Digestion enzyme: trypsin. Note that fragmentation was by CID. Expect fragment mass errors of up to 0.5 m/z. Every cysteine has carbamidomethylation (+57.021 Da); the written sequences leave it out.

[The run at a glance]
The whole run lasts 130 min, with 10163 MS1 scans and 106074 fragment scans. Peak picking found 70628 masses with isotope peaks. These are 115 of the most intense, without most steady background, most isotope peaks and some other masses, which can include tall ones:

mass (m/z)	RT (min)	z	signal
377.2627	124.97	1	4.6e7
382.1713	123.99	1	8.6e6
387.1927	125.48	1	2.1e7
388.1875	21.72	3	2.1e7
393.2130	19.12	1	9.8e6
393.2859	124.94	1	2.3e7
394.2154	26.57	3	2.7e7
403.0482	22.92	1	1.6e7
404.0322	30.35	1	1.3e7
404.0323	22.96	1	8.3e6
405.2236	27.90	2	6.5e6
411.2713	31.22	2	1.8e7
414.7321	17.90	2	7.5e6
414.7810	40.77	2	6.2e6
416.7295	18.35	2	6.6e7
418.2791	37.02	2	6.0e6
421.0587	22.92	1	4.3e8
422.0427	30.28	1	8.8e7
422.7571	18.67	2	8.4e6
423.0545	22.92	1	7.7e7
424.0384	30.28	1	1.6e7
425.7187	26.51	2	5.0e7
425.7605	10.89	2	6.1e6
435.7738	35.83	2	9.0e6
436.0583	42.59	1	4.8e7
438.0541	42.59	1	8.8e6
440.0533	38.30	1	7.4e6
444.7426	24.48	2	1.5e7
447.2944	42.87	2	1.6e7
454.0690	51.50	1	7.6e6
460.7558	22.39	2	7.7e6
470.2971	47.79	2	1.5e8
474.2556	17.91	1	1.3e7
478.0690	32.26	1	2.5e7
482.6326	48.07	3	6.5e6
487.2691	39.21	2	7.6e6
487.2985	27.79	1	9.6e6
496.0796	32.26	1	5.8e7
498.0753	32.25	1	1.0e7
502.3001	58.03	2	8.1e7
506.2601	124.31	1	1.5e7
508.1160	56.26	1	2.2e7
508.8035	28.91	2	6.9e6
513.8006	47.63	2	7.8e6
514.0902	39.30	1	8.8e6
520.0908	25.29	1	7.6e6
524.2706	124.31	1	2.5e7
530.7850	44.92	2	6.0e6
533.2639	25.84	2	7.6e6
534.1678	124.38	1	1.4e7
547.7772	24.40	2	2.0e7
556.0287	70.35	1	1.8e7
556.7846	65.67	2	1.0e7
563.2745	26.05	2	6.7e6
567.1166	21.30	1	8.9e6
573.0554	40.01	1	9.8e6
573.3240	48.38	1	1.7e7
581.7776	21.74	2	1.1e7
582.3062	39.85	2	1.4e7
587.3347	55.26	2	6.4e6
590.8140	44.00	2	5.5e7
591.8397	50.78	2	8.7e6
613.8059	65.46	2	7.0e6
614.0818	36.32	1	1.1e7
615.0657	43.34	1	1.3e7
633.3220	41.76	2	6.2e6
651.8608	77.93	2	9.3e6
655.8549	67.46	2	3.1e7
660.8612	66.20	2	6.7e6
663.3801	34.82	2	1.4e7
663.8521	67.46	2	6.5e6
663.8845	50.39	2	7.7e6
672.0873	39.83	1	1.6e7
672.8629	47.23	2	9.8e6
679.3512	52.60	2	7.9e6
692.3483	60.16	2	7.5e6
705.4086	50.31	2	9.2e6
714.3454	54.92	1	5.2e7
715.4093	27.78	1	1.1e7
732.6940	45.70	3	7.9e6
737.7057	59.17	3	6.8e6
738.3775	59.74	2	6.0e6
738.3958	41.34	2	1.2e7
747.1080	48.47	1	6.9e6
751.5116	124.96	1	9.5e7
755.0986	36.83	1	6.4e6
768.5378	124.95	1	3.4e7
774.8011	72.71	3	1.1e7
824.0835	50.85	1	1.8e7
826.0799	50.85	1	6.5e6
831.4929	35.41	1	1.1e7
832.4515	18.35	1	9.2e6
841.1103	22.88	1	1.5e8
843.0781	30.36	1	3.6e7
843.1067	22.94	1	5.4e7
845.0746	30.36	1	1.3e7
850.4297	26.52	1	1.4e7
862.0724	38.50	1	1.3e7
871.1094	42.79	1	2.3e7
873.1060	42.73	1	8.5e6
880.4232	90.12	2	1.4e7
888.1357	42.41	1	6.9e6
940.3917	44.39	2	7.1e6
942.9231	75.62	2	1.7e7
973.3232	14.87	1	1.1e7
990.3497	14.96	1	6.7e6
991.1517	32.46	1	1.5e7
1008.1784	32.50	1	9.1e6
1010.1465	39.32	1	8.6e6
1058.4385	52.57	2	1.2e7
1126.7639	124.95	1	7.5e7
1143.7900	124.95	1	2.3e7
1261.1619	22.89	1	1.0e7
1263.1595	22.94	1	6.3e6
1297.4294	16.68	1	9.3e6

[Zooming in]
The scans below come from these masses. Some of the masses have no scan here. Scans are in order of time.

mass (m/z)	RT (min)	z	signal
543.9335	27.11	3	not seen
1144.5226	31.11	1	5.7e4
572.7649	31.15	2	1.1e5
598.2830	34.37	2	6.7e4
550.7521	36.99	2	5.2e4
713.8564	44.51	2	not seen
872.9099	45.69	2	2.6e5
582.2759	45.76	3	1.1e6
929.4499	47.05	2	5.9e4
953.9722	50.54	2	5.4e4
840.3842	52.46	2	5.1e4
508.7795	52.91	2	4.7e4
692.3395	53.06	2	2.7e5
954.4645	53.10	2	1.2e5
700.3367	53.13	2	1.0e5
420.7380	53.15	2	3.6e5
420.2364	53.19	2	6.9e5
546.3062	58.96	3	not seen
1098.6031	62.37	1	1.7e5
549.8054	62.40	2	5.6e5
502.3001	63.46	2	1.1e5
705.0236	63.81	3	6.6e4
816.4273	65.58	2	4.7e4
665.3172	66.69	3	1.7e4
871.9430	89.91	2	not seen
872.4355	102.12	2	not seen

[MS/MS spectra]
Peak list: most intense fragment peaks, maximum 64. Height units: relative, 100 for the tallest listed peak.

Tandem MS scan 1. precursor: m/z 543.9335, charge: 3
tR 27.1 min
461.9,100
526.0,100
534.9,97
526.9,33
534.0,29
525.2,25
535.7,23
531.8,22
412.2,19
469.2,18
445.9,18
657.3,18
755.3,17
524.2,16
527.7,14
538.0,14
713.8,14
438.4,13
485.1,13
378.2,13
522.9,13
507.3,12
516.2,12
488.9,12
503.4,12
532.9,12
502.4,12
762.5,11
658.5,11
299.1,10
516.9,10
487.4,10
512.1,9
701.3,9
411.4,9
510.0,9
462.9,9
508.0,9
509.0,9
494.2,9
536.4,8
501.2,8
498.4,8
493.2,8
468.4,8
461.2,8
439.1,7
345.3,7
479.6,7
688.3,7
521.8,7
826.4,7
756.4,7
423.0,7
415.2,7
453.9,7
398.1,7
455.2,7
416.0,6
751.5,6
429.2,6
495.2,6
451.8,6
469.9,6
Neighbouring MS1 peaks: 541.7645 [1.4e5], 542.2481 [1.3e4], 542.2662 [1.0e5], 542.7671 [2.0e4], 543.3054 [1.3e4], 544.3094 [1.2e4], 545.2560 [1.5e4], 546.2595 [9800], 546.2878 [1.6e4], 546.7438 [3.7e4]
Putative peptide: YGDHTSTITEAHIGK
Confidence in the match: highly likely, 90%
Peak identities: y5 525.2, y7 755.3, y7^2 378.2, b8^2 438.4, b9^2 488.9, b12^2 657.3, b13^2 713.8, y5-H2O 507.3, b4-H2O 455.2, y7 isotope 756.4

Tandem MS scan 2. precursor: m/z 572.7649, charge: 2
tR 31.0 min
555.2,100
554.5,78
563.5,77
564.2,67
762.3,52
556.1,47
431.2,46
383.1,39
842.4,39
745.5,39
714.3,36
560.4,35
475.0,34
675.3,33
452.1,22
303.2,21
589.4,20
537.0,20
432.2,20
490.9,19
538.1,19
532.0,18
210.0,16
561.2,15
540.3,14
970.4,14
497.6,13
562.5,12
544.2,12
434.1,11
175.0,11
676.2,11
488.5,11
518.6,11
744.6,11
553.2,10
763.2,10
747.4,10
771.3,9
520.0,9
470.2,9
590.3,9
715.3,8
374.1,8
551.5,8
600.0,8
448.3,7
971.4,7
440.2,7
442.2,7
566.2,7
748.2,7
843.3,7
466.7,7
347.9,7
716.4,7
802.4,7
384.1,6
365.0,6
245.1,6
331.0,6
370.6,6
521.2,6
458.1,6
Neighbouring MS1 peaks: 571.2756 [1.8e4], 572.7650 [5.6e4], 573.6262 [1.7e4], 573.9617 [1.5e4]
Putative peptide: [-17.0265]-QGLTSDEGAQR
Confidence in the match: almost certain, 99%
Peak identities: y1 175.0, y2 303.2, y3 374.1, y4 431.2, y5 560.4, y6 675.3, y7 762.3, b4 383.1, b5 470.2, b7 714.3, b8 771.3, b9 842.4, b10 970.4, b5-H2O 452.1, a5 442.2, precursor-H2O^2 563.5, b4 isotope 384.1, y5 isotope 561.2, y6 isotope 676.2, b7 isotope 715.3, y7 isotope 763.2, b9 isotope 843.3, b10 isotope 971.4

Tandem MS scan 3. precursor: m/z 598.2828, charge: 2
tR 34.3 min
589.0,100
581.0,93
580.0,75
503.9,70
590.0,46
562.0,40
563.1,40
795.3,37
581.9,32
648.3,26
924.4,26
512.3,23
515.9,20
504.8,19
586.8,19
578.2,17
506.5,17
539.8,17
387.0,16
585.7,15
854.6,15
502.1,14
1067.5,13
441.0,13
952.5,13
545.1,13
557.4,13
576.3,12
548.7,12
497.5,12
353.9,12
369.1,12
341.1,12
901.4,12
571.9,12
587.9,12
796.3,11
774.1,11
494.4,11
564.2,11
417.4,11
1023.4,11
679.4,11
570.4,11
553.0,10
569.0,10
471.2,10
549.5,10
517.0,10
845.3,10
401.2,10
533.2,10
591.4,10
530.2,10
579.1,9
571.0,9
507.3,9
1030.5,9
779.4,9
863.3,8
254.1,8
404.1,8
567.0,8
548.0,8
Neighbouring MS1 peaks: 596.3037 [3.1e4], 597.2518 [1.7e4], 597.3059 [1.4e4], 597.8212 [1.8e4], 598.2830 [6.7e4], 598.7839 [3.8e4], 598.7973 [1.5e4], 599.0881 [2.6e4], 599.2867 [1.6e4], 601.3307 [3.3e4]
Putative peptide: ATVEFDEASAR
Confidence in the match: almost certain, 99%
Peak identities: y4 404.1, y5 533.2, y6 648.3, y7 795.3, y8 924.4, y9 1023.4, y9^2 512.3, b4 401.2, b8 863.3, b3-H2O 254.1, b5-H2O 530.2, b8-H2O 845.3, precursor-H2O^2 589.0, y7 isotope 796.3

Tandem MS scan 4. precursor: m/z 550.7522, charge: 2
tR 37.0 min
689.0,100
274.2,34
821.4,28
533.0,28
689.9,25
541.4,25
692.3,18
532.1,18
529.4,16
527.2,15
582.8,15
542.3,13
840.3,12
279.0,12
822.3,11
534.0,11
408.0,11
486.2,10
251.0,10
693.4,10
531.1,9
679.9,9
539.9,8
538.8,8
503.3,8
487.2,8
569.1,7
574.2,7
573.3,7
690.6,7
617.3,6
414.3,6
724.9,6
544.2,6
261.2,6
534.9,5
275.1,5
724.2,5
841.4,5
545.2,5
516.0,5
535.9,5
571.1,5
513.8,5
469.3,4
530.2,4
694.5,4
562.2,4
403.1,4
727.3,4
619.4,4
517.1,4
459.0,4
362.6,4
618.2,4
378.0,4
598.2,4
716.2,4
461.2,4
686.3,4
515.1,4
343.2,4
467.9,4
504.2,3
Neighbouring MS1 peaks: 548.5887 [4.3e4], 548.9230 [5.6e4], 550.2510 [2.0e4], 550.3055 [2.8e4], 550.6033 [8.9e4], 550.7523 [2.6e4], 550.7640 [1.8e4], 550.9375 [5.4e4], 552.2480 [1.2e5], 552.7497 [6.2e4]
Putative peptide: DYEYDAPVK via the M+1 peak
Confidence in the match: almost certain, 98%
Peak identities: y3 343.2, y5 529.4, y6 692.3, y7 821.4, b2 279.0, b3 408.0, b4 571.1, b5 686.3, a2 251.0, precursor-H2O^2 541.4, y6 isotope 693.4, y7 isotope 822.3

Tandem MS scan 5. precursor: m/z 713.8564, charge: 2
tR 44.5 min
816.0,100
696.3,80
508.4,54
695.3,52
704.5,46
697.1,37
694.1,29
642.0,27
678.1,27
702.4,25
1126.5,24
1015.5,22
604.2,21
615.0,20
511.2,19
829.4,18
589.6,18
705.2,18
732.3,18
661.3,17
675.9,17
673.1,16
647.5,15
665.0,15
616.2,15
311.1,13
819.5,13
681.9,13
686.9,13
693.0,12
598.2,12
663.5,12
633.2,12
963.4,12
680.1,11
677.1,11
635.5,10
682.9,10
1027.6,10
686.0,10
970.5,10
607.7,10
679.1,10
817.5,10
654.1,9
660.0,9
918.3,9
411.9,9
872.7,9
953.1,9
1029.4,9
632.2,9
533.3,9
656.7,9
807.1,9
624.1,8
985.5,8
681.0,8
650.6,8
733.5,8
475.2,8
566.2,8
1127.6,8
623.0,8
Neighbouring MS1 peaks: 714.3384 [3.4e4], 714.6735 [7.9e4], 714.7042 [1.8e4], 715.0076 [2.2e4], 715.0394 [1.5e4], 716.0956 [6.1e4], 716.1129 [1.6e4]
Putative peptide: TFCVVSVGQTEAK via the M+1 peak
Confidence in the match: less likely, 30%
Also possible: VLGGAEAPADWQGR - less likely, 5%
Another sequence also explains some of the peaks.
Peak identities, taking the likeliest candidate: y6 633.2, y7 732.3, y8 819.5, y9 918.3, b4 508.4, b6 694.1, precursor-H2O^2 704.5, y7 isotope 733.5

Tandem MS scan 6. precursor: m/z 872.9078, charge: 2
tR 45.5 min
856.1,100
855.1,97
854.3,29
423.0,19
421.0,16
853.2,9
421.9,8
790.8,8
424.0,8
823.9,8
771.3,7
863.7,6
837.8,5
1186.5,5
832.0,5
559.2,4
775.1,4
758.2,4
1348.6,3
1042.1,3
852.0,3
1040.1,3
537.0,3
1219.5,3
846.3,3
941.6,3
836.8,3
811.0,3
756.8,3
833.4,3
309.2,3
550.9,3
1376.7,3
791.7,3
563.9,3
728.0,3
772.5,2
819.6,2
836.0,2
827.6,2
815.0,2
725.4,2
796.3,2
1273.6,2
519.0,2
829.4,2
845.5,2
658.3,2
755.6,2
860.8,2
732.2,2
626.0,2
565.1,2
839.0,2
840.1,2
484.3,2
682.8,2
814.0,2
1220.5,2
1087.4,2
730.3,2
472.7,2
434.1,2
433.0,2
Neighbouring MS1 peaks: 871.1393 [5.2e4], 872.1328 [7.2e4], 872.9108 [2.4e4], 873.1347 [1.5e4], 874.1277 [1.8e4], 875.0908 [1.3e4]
Putative peptide: SDGHEDYGLLVSEPAR
Confidence in the match: highly likely, 90%
Peak identities: y5 559.2, y7 771.3, y9 941.6, y11 1219.5, y12 1348.6, y15^2 829.4, b11 1186.5, b12 1273.6, y11 isotope 1220.5

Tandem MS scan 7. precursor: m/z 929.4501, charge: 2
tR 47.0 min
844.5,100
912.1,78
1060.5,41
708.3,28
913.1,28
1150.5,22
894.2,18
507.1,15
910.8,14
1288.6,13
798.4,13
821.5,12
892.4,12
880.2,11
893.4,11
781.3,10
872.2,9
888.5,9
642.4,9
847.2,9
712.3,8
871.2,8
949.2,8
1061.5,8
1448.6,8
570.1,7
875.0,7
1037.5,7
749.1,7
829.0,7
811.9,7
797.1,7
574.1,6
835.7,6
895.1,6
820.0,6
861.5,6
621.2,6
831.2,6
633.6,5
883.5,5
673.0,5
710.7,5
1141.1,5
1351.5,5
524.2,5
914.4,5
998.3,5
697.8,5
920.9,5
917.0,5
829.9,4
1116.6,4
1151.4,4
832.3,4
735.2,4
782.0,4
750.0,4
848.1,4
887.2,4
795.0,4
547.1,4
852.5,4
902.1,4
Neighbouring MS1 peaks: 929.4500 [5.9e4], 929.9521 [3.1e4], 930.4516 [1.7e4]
Putative peptide: GLPAACGGNPAALSNCSLK
Confidence in the match: almost certain, 99%
Peak identities: y4 507.1, y5 621.2, y6 708.3, y7 821.5, y8 892.4, y10 1060.5, y13 1288.6, y14 1448.6, y17^2 844.5, b6 570.1, b9 798.4, b12 1037.5, b13 1150.5, b9-NH3 781.3, y10 isotope 1061.5, b13 isotope 1151.4

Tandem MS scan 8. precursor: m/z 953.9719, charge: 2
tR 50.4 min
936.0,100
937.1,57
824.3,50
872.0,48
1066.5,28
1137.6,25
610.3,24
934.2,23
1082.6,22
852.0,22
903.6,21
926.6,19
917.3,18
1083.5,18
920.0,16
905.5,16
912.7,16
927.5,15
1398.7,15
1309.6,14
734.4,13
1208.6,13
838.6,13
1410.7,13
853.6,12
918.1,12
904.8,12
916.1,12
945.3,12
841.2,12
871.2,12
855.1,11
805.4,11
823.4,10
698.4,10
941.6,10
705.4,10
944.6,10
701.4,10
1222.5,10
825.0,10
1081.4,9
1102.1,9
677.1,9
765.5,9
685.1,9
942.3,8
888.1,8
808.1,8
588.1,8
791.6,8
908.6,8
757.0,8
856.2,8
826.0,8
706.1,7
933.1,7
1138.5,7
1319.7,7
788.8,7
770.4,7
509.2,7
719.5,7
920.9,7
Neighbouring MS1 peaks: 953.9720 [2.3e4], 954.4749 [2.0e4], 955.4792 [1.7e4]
Putative peptide: FTFTTTAANGATITSSSTK
Confidence in the match: highly likely, 90%
Peak identities: y5 509.2, y6 610.3, y8 824.3, y11 1066.5, y12 1137.6, y13 1208.6, y14 1309.6, y15 1410.7, b7 770.4, b8 841.2, b14 1398.7, y7-H2O 705.4, b8-H2O 823.4, y12 isotope 1138.5

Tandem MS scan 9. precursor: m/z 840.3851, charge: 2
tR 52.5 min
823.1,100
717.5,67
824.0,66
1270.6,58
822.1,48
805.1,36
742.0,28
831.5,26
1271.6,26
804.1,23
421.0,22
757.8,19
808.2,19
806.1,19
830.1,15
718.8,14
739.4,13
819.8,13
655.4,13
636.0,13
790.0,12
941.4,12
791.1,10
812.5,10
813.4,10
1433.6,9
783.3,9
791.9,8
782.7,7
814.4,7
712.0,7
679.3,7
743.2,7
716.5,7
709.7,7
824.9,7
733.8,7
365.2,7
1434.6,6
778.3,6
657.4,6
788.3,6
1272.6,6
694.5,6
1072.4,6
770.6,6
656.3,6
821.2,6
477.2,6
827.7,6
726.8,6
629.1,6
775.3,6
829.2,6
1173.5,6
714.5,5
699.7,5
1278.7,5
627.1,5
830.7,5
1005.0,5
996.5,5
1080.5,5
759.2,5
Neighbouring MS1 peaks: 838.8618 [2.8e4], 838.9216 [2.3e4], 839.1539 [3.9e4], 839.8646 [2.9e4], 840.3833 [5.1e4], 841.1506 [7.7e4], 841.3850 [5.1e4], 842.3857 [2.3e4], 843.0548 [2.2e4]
Putative peptide: VFYPTMYATESENK
Confidence in the match: almost certain, 98%
Peak identities: y4 477.2, y7 778.3, y8 941.4, y9 1072.4, y10 1173.5, y11 1270.6, y11^2 636.0, y12 1433.6, y12^2 717.5, b6 739.4, precursor-H2O^2 831.5, y11 isotope 1271.6, y12 isotope 1434.6

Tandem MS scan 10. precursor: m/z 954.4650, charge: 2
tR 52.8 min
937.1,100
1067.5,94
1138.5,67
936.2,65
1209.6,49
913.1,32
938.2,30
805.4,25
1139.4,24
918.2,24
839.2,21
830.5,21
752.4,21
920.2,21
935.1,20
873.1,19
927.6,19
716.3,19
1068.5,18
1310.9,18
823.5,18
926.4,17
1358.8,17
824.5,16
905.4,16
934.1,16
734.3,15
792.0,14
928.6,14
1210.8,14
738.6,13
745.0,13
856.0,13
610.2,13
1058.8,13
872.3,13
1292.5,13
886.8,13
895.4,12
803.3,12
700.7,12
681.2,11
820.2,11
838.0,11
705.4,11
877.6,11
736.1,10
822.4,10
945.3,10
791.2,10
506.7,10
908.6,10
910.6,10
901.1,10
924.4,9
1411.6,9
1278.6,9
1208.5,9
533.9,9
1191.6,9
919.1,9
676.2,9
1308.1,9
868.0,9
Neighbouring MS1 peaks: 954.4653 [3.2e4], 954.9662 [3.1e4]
Putative peptide: FTFTTTAAN[+0.9840]GATITSSSTK
Confidence in the match: highly likely, 95%
Peak identities: y6 610.2, y8 824.5, y9 895.4, y11 1067.5, y12 1138.5, y13 1209.6, y15 1411.6, y17^2 830.5, y7-H2O 705.4, b7-H2O 752.4, precursor-H2O^2 945.3, y11 isotope 1068.5, y12 isotope 1139.4, y13 isotope 1210.8

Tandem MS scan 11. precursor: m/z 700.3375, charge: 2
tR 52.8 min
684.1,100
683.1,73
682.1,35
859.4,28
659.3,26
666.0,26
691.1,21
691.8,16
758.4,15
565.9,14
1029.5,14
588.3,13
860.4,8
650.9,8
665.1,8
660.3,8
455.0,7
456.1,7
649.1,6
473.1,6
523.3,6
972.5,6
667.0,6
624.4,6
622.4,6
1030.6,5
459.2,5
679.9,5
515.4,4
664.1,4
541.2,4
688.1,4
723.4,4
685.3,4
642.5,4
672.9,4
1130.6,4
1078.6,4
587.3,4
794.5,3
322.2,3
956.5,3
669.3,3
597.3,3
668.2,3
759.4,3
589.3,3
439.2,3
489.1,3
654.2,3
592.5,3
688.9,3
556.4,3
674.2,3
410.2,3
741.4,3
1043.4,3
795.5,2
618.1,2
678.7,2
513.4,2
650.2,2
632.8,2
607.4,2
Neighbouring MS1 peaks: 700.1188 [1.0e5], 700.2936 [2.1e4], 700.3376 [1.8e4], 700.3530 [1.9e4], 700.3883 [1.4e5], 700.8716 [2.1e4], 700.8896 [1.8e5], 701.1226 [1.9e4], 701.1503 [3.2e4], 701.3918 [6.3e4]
Putative peptide: IENSPYVFQM[+15.9949]R
Confidence in the match: about even, 55%
Peak identities: y2 322.2, y4 597.3, y6 859.4, y7 956.5, y8 1043.4, b5 541.2, b9 1078.6, b5-H2O 523.3, precursor-H2O^2 691.1, y6 isotope 860.4

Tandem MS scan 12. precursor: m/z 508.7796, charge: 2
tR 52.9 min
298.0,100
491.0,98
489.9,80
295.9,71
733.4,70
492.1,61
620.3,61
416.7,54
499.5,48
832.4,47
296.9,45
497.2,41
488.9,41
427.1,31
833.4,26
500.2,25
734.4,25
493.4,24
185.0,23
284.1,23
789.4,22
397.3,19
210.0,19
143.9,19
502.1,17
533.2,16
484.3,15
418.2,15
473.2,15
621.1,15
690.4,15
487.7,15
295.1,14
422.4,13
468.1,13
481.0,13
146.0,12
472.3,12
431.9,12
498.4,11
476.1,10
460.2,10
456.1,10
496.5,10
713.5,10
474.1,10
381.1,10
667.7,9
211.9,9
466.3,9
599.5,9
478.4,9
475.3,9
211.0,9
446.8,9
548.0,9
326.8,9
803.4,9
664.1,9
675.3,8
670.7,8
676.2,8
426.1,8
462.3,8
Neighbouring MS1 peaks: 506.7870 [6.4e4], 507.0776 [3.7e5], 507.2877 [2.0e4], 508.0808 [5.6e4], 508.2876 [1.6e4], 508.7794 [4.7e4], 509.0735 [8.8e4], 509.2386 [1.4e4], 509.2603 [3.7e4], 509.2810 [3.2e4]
Putative peptide: ALVISDWGR
Confidence in the match: highly likely, 95%
Peak identities: y3 418.2, y4 533.2, y5 620.3, y6 733.4, y7 832.4, y7^2 416.7, y8^2 473.2, b2 185.0, b3 284.1, b4 397.3, b5 484.3, b5-H2O 466.3, precursor-H2O^2 499.5, y5 isotope 621.1, y6 isotope 734.4, y7 isotope 833.4

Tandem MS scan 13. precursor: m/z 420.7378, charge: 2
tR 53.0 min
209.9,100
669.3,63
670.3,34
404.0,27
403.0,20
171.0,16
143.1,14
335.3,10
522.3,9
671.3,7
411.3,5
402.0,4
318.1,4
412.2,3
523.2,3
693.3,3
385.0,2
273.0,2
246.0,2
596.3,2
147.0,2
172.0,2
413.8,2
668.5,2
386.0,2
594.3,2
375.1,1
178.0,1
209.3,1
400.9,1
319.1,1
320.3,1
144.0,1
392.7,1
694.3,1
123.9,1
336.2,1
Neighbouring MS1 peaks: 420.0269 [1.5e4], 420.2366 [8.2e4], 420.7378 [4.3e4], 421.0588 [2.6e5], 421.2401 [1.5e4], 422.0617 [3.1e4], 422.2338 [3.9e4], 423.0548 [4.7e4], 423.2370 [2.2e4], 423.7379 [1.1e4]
Putative peptide: GIFFEVK via the M+1 peak
Confidence in the match: almost certain, 99%
Peak identities: y4 522.3, y5 669.3, y5^2 335.3, b2 171.0, b3 318.1, b6 693.3, a2 143.1, precursor-H2O^2 411.3, y4 isotope 523.2, y5 isotope 670.3, b6 isotope 694.3

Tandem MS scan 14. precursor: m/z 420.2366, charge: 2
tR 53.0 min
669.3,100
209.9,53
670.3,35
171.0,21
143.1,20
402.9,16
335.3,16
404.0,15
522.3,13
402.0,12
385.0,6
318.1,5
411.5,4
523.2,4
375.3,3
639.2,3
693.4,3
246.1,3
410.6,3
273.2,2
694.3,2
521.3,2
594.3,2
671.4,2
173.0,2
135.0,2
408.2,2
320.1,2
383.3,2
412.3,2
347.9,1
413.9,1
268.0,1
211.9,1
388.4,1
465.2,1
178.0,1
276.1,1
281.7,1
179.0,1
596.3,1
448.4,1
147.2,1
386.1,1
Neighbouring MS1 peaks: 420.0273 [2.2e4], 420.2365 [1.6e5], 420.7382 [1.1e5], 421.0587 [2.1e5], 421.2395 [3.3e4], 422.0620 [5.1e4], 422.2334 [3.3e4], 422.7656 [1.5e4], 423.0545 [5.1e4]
Putative peptide: GIFFEVK
Confidence in the match: more likely than not, 80%
Peak identities: y2 246.1, y3 375.3, y4 522.3, y5 669.3, y5^2 335.3, b2 171.0, b3 318.1, b5 594.3, b6 693.4, a2 143.1, y4 isotope 523.2, y5 isotope 670.3

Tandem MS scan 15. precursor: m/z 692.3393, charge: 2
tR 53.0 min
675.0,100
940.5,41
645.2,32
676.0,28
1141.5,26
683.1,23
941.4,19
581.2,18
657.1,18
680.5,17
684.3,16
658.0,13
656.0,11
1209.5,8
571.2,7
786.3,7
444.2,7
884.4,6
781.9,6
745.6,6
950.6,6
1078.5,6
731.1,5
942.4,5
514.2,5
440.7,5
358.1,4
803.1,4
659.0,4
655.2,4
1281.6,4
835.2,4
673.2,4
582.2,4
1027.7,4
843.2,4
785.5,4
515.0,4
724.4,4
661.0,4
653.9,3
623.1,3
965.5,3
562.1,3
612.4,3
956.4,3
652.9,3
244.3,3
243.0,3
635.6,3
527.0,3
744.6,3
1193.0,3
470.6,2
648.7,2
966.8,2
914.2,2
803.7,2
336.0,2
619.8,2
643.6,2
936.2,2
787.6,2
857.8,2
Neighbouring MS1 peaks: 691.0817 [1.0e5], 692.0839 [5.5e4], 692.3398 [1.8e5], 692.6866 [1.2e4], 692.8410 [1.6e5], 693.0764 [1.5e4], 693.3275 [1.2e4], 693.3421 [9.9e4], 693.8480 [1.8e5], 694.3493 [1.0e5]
Putative peptide: IENSPYVFQMR
Confidence in the match: almost certain, 99%
Peak identities: y4 581.2, y5 680.5, y7 940.5, y9 1141.5, b2 243.0, b4 444.2, b8 950.6, b9 1078.5, b10 1209.5, b7-H2O 785.5, b7-NH3 786.3, precursor-H2O^2 683.1, y4 isotope 582.2, y7 isotope 941.4

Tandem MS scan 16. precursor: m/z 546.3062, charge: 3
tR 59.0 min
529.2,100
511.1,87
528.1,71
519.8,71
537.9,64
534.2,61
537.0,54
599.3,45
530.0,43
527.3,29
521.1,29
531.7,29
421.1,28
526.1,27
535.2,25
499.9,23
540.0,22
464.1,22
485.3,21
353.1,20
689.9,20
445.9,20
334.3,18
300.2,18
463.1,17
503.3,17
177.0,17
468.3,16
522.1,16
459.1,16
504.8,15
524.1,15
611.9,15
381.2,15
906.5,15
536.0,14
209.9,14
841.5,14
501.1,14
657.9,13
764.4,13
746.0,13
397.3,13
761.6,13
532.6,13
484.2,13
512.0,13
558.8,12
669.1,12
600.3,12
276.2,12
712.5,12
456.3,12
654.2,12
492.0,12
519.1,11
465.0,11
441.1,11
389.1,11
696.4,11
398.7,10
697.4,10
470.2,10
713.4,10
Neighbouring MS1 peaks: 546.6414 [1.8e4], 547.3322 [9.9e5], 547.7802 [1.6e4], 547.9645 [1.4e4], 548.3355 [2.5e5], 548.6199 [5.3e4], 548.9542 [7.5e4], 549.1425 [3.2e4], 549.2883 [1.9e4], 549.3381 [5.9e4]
Putative peptide: HLAAQFQEIPLELK
Confidence in the match: almost certain, 99%
Peak identities: y3 389.1, y5 599.3, y6 712.5, y7 841.5, y9^2 558.8, b7^2 398.7, b9^2 519.8, b13^2 746.0, b5-H2O 503.3, y8^2 or y4-NH3 485.3, y5 isotope 600.3

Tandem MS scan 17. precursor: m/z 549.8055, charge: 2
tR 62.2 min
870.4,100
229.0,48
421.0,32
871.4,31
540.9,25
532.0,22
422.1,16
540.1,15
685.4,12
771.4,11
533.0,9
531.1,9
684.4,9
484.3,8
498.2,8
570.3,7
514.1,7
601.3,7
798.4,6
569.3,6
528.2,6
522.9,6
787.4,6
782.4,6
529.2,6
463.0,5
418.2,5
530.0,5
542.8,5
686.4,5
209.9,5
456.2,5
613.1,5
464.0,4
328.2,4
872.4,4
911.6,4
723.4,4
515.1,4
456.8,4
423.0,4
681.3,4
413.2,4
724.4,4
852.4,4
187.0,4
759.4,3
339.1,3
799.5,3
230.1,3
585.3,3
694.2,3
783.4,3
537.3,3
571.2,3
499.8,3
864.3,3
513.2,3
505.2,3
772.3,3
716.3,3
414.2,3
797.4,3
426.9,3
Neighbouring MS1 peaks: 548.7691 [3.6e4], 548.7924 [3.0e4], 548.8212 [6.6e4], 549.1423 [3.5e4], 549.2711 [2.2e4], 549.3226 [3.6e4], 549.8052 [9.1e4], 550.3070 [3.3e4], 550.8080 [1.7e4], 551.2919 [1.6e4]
Putative peptide: VVIADSGEVPL
Confidence in the match: almost certain, 99%
Peak identities: y2 229.0, y3 328.2, y6 601.3, y7 716.3, y8 787.4, b5 498.2, b6 585.3, b8 771.4, b9 870.4, b9-H2O 852.4, precursor-H2O^2 540.9, b8 isotope 772.3, b9 isotope 871.4

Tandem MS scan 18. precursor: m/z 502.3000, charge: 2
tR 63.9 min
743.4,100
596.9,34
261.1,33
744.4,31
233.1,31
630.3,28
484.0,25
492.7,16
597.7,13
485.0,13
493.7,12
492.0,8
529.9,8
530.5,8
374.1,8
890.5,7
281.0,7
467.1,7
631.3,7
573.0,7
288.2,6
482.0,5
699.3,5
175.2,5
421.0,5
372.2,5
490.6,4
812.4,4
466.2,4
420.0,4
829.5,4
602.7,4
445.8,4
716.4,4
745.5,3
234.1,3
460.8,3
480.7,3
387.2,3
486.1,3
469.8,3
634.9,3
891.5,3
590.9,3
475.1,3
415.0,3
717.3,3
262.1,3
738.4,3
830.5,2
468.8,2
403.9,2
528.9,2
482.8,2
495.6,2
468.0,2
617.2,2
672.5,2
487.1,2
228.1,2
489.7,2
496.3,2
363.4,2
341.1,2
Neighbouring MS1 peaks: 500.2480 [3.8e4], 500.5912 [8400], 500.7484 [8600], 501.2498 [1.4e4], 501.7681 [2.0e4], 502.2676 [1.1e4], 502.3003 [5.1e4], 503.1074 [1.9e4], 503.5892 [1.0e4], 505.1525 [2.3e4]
Putative peptide: IFLENVIR
Confidence in the match: more likely than not, 80%
Peak identities: y1 175.2, y2 288.2, y3 387.2, y5 630.3, y6 743.4, y7 890.5, b2 261.1, b5 617.2, b6 716.4, b7 829.5, b6-NH3 699.3, b7-NH3 812.4, a2 233.1, y5 isotope 631.3, y6 isotope 744.4, b7 isotope 830.5, y7 isotope 891.5

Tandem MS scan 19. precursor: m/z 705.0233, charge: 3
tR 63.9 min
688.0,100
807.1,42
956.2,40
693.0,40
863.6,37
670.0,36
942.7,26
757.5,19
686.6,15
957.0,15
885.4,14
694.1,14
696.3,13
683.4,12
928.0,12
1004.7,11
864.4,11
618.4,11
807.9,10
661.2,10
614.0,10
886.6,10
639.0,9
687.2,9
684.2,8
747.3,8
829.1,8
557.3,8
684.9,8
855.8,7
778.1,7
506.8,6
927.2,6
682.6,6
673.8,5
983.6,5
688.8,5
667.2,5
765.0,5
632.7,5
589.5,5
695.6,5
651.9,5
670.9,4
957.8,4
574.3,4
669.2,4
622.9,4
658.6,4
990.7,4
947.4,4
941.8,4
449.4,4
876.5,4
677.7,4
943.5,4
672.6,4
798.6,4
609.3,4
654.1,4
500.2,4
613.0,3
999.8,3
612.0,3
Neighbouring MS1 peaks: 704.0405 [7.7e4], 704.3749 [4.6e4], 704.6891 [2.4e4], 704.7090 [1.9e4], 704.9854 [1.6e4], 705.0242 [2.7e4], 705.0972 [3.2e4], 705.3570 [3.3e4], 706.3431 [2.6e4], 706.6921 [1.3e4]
Putative peptide: NSGQIVTWITDPMHGNTIK via the M+1 peak
Confidence in the match: almost certain, 99%
Peak identities: y6 669.2, y9^2 506.8, y10^2 557.3, y11^2 614.0, y13^2 757.5, y14^2 807.1, y15^2 863.6, y17^2 956.2, b7-NH3 683.4

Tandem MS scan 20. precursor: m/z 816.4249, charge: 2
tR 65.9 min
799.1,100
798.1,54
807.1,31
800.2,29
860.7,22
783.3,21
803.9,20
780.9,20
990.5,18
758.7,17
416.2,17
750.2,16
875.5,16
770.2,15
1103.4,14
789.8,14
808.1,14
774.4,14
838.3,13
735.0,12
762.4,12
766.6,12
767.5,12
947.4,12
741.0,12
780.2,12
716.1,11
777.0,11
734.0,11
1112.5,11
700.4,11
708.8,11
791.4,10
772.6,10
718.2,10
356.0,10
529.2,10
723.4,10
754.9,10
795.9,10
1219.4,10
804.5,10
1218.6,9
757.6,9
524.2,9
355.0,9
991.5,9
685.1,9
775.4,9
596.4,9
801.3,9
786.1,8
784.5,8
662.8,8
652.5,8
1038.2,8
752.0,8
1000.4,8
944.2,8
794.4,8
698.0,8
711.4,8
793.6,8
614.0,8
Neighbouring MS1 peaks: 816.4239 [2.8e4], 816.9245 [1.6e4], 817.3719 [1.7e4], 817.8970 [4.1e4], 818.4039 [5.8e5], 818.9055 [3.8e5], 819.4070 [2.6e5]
Putative peptide: VSGGIDLDTMNIIQR
Confidence in the match: almost certain, 99%
Peak identities: y3 416.2, y6 774.4, y7 875.5, y8 990.5, y10 1218.6, y13^2 723.4, b6 529.2, b11 1103.4, precursor-H2O^2 807.1, y6 isotope 775.4, y8 isotope 991.5

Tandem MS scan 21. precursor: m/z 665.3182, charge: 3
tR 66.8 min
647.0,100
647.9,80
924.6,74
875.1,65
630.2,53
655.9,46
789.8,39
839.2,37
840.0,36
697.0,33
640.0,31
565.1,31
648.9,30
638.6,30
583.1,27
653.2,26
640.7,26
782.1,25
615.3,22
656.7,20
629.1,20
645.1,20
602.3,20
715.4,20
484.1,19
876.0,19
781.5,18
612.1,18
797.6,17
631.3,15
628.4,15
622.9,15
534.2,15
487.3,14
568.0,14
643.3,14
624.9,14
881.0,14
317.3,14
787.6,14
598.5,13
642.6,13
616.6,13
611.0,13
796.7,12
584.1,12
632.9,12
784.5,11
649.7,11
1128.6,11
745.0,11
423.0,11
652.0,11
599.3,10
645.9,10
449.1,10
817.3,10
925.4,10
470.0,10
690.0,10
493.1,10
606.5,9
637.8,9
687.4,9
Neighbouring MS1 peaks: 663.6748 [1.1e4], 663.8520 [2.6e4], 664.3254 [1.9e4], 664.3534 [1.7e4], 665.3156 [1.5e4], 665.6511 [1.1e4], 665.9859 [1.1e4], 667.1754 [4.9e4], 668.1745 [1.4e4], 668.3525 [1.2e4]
Putative peptide: AGCLSILCEDEMQAVAVK
Confidence in the match: highly likely, 90%
Peak identities: y3 317.3, y5 487.3, y6 615.3, y11^2 640.0, y12^2 697.0, y14^2 796.7, b6 602.3, b7 715.4, b11^2 624.9, b14^2 789.8, b15^2 839.2, b16^2 875.1, b17^2 924.6

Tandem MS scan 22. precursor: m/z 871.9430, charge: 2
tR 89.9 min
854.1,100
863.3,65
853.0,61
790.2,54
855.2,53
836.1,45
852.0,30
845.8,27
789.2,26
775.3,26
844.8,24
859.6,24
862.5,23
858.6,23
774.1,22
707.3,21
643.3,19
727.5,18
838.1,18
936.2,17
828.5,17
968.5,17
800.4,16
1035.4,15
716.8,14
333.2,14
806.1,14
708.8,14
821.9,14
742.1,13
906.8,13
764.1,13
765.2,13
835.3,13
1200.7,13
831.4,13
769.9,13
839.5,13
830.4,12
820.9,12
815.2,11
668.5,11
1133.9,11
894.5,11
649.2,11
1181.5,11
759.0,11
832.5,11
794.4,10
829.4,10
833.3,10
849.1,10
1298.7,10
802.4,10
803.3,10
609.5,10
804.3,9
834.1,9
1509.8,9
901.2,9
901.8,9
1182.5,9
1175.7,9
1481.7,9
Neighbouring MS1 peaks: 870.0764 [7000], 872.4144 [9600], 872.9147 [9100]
Putative peptide: NFAIDFLM[+15.9949]GGVSAAVSK
Confidence in the match: about even, 50%
Also possible: NFALDFLM[+15.9949]GGVSAAVSK - about even, 50%
I/L variants: identical fragment masses.
Peak identities, taking the likeliest candidate: y9 775.3, y11 1035.4, y15 1481.7, b8 968.5, b11 1181.5, b15 1509.8, y7-H2O 643.3, y3 or b3 333.2, precursor-H2O^2 863.3

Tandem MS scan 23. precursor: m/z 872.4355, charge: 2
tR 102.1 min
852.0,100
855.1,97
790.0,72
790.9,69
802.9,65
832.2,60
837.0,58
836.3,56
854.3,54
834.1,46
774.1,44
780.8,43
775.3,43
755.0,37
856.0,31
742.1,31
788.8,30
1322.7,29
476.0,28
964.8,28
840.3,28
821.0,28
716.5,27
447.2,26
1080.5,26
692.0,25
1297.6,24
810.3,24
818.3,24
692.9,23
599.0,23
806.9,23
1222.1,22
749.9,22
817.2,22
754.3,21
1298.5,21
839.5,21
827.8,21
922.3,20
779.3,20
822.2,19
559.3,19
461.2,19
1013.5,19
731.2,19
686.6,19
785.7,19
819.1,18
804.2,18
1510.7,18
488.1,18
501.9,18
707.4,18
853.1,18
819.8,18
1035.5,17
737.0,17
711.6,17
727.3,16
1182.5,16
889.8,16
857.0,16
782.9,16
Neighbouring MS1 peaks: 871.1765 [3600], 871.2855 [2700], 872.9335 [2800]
Putative peptide: N[+0.9840]FAIDFLM[+15.9949]GGVSAAVSK
Confidence in the match: less likely, 35%
Also possible: N[+0.9840]FALDFLM[+15.9949]GGVSAAVSK - less likely, 15%
I/L variants: identical fragment masses.
Peak identities, taking the likeliest candidate: y10 922.3, y11 1035.5, y13 1297.6, b4 447.2, b15 1510.7, b13-H2O 1322.7, b11 or y12 1182.5, y13 isotope 1298.5

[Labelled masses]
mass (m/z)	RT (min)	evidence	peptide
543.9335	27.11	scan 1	YGDHTSTITEAHIGK
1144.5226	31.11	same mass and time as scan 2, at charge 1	[-17.0265]-QGLTSDEGAQR
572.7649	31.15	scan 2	[-17.0265]-QGLTSDEGAQR
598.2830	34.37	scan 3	ATVEFDEASAR
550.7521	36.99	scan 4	DYEYDAPVK via the M+1 peak
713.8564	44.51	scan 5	TFCVVSVGQTEAK via the M+1 peak (only a guess)
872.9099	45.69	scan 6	SDGHEDYGLLVSEPAR
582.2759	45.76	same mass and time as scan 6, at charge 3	SDGHEDYGLLVSEPAR
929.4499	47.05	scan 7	GLPAACGGNPAALSNCSLK
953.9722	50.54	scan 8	FTFTTTAANGATITSSSTK
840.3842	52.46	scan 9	VFYPTMYATESENK
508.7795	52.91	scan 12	ALVISDWGR
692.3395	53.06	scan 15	IENSPYVFQMR
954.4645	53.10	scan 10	FTFTTTAAN[+0.9840]GATITSSSTK
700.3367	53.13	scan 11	IENSPYVFQM[+15.9949]R (uncertain)
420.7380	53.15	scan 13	GIFFEVK via the M+1 peak
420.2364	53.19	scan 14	GIFFEVK (uncertain)
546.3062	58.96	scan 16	HLAAQFQEIPLELK
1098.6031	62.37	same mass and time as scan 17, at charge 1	VVIADSGEVPL
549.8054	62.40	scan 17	VVIADSGEVPL
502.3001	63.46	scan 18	IFLENVIR (uncertain)
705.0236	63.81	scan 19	NSGQIVTWITDPMHGNTIK via the M+1 peak
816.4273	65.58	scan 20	VSGGIDLDTMNIIQR
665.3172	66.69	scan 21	AGCLSILCEDEMQAVAVK
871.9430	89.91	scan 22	NFAIDFLM[+15.9949]GGVSAAVSK (I or L uncertain)
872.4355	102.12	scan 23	N[+0.9840]FAIDFLM[+15.9949]GGVSAAVSK (only a guess)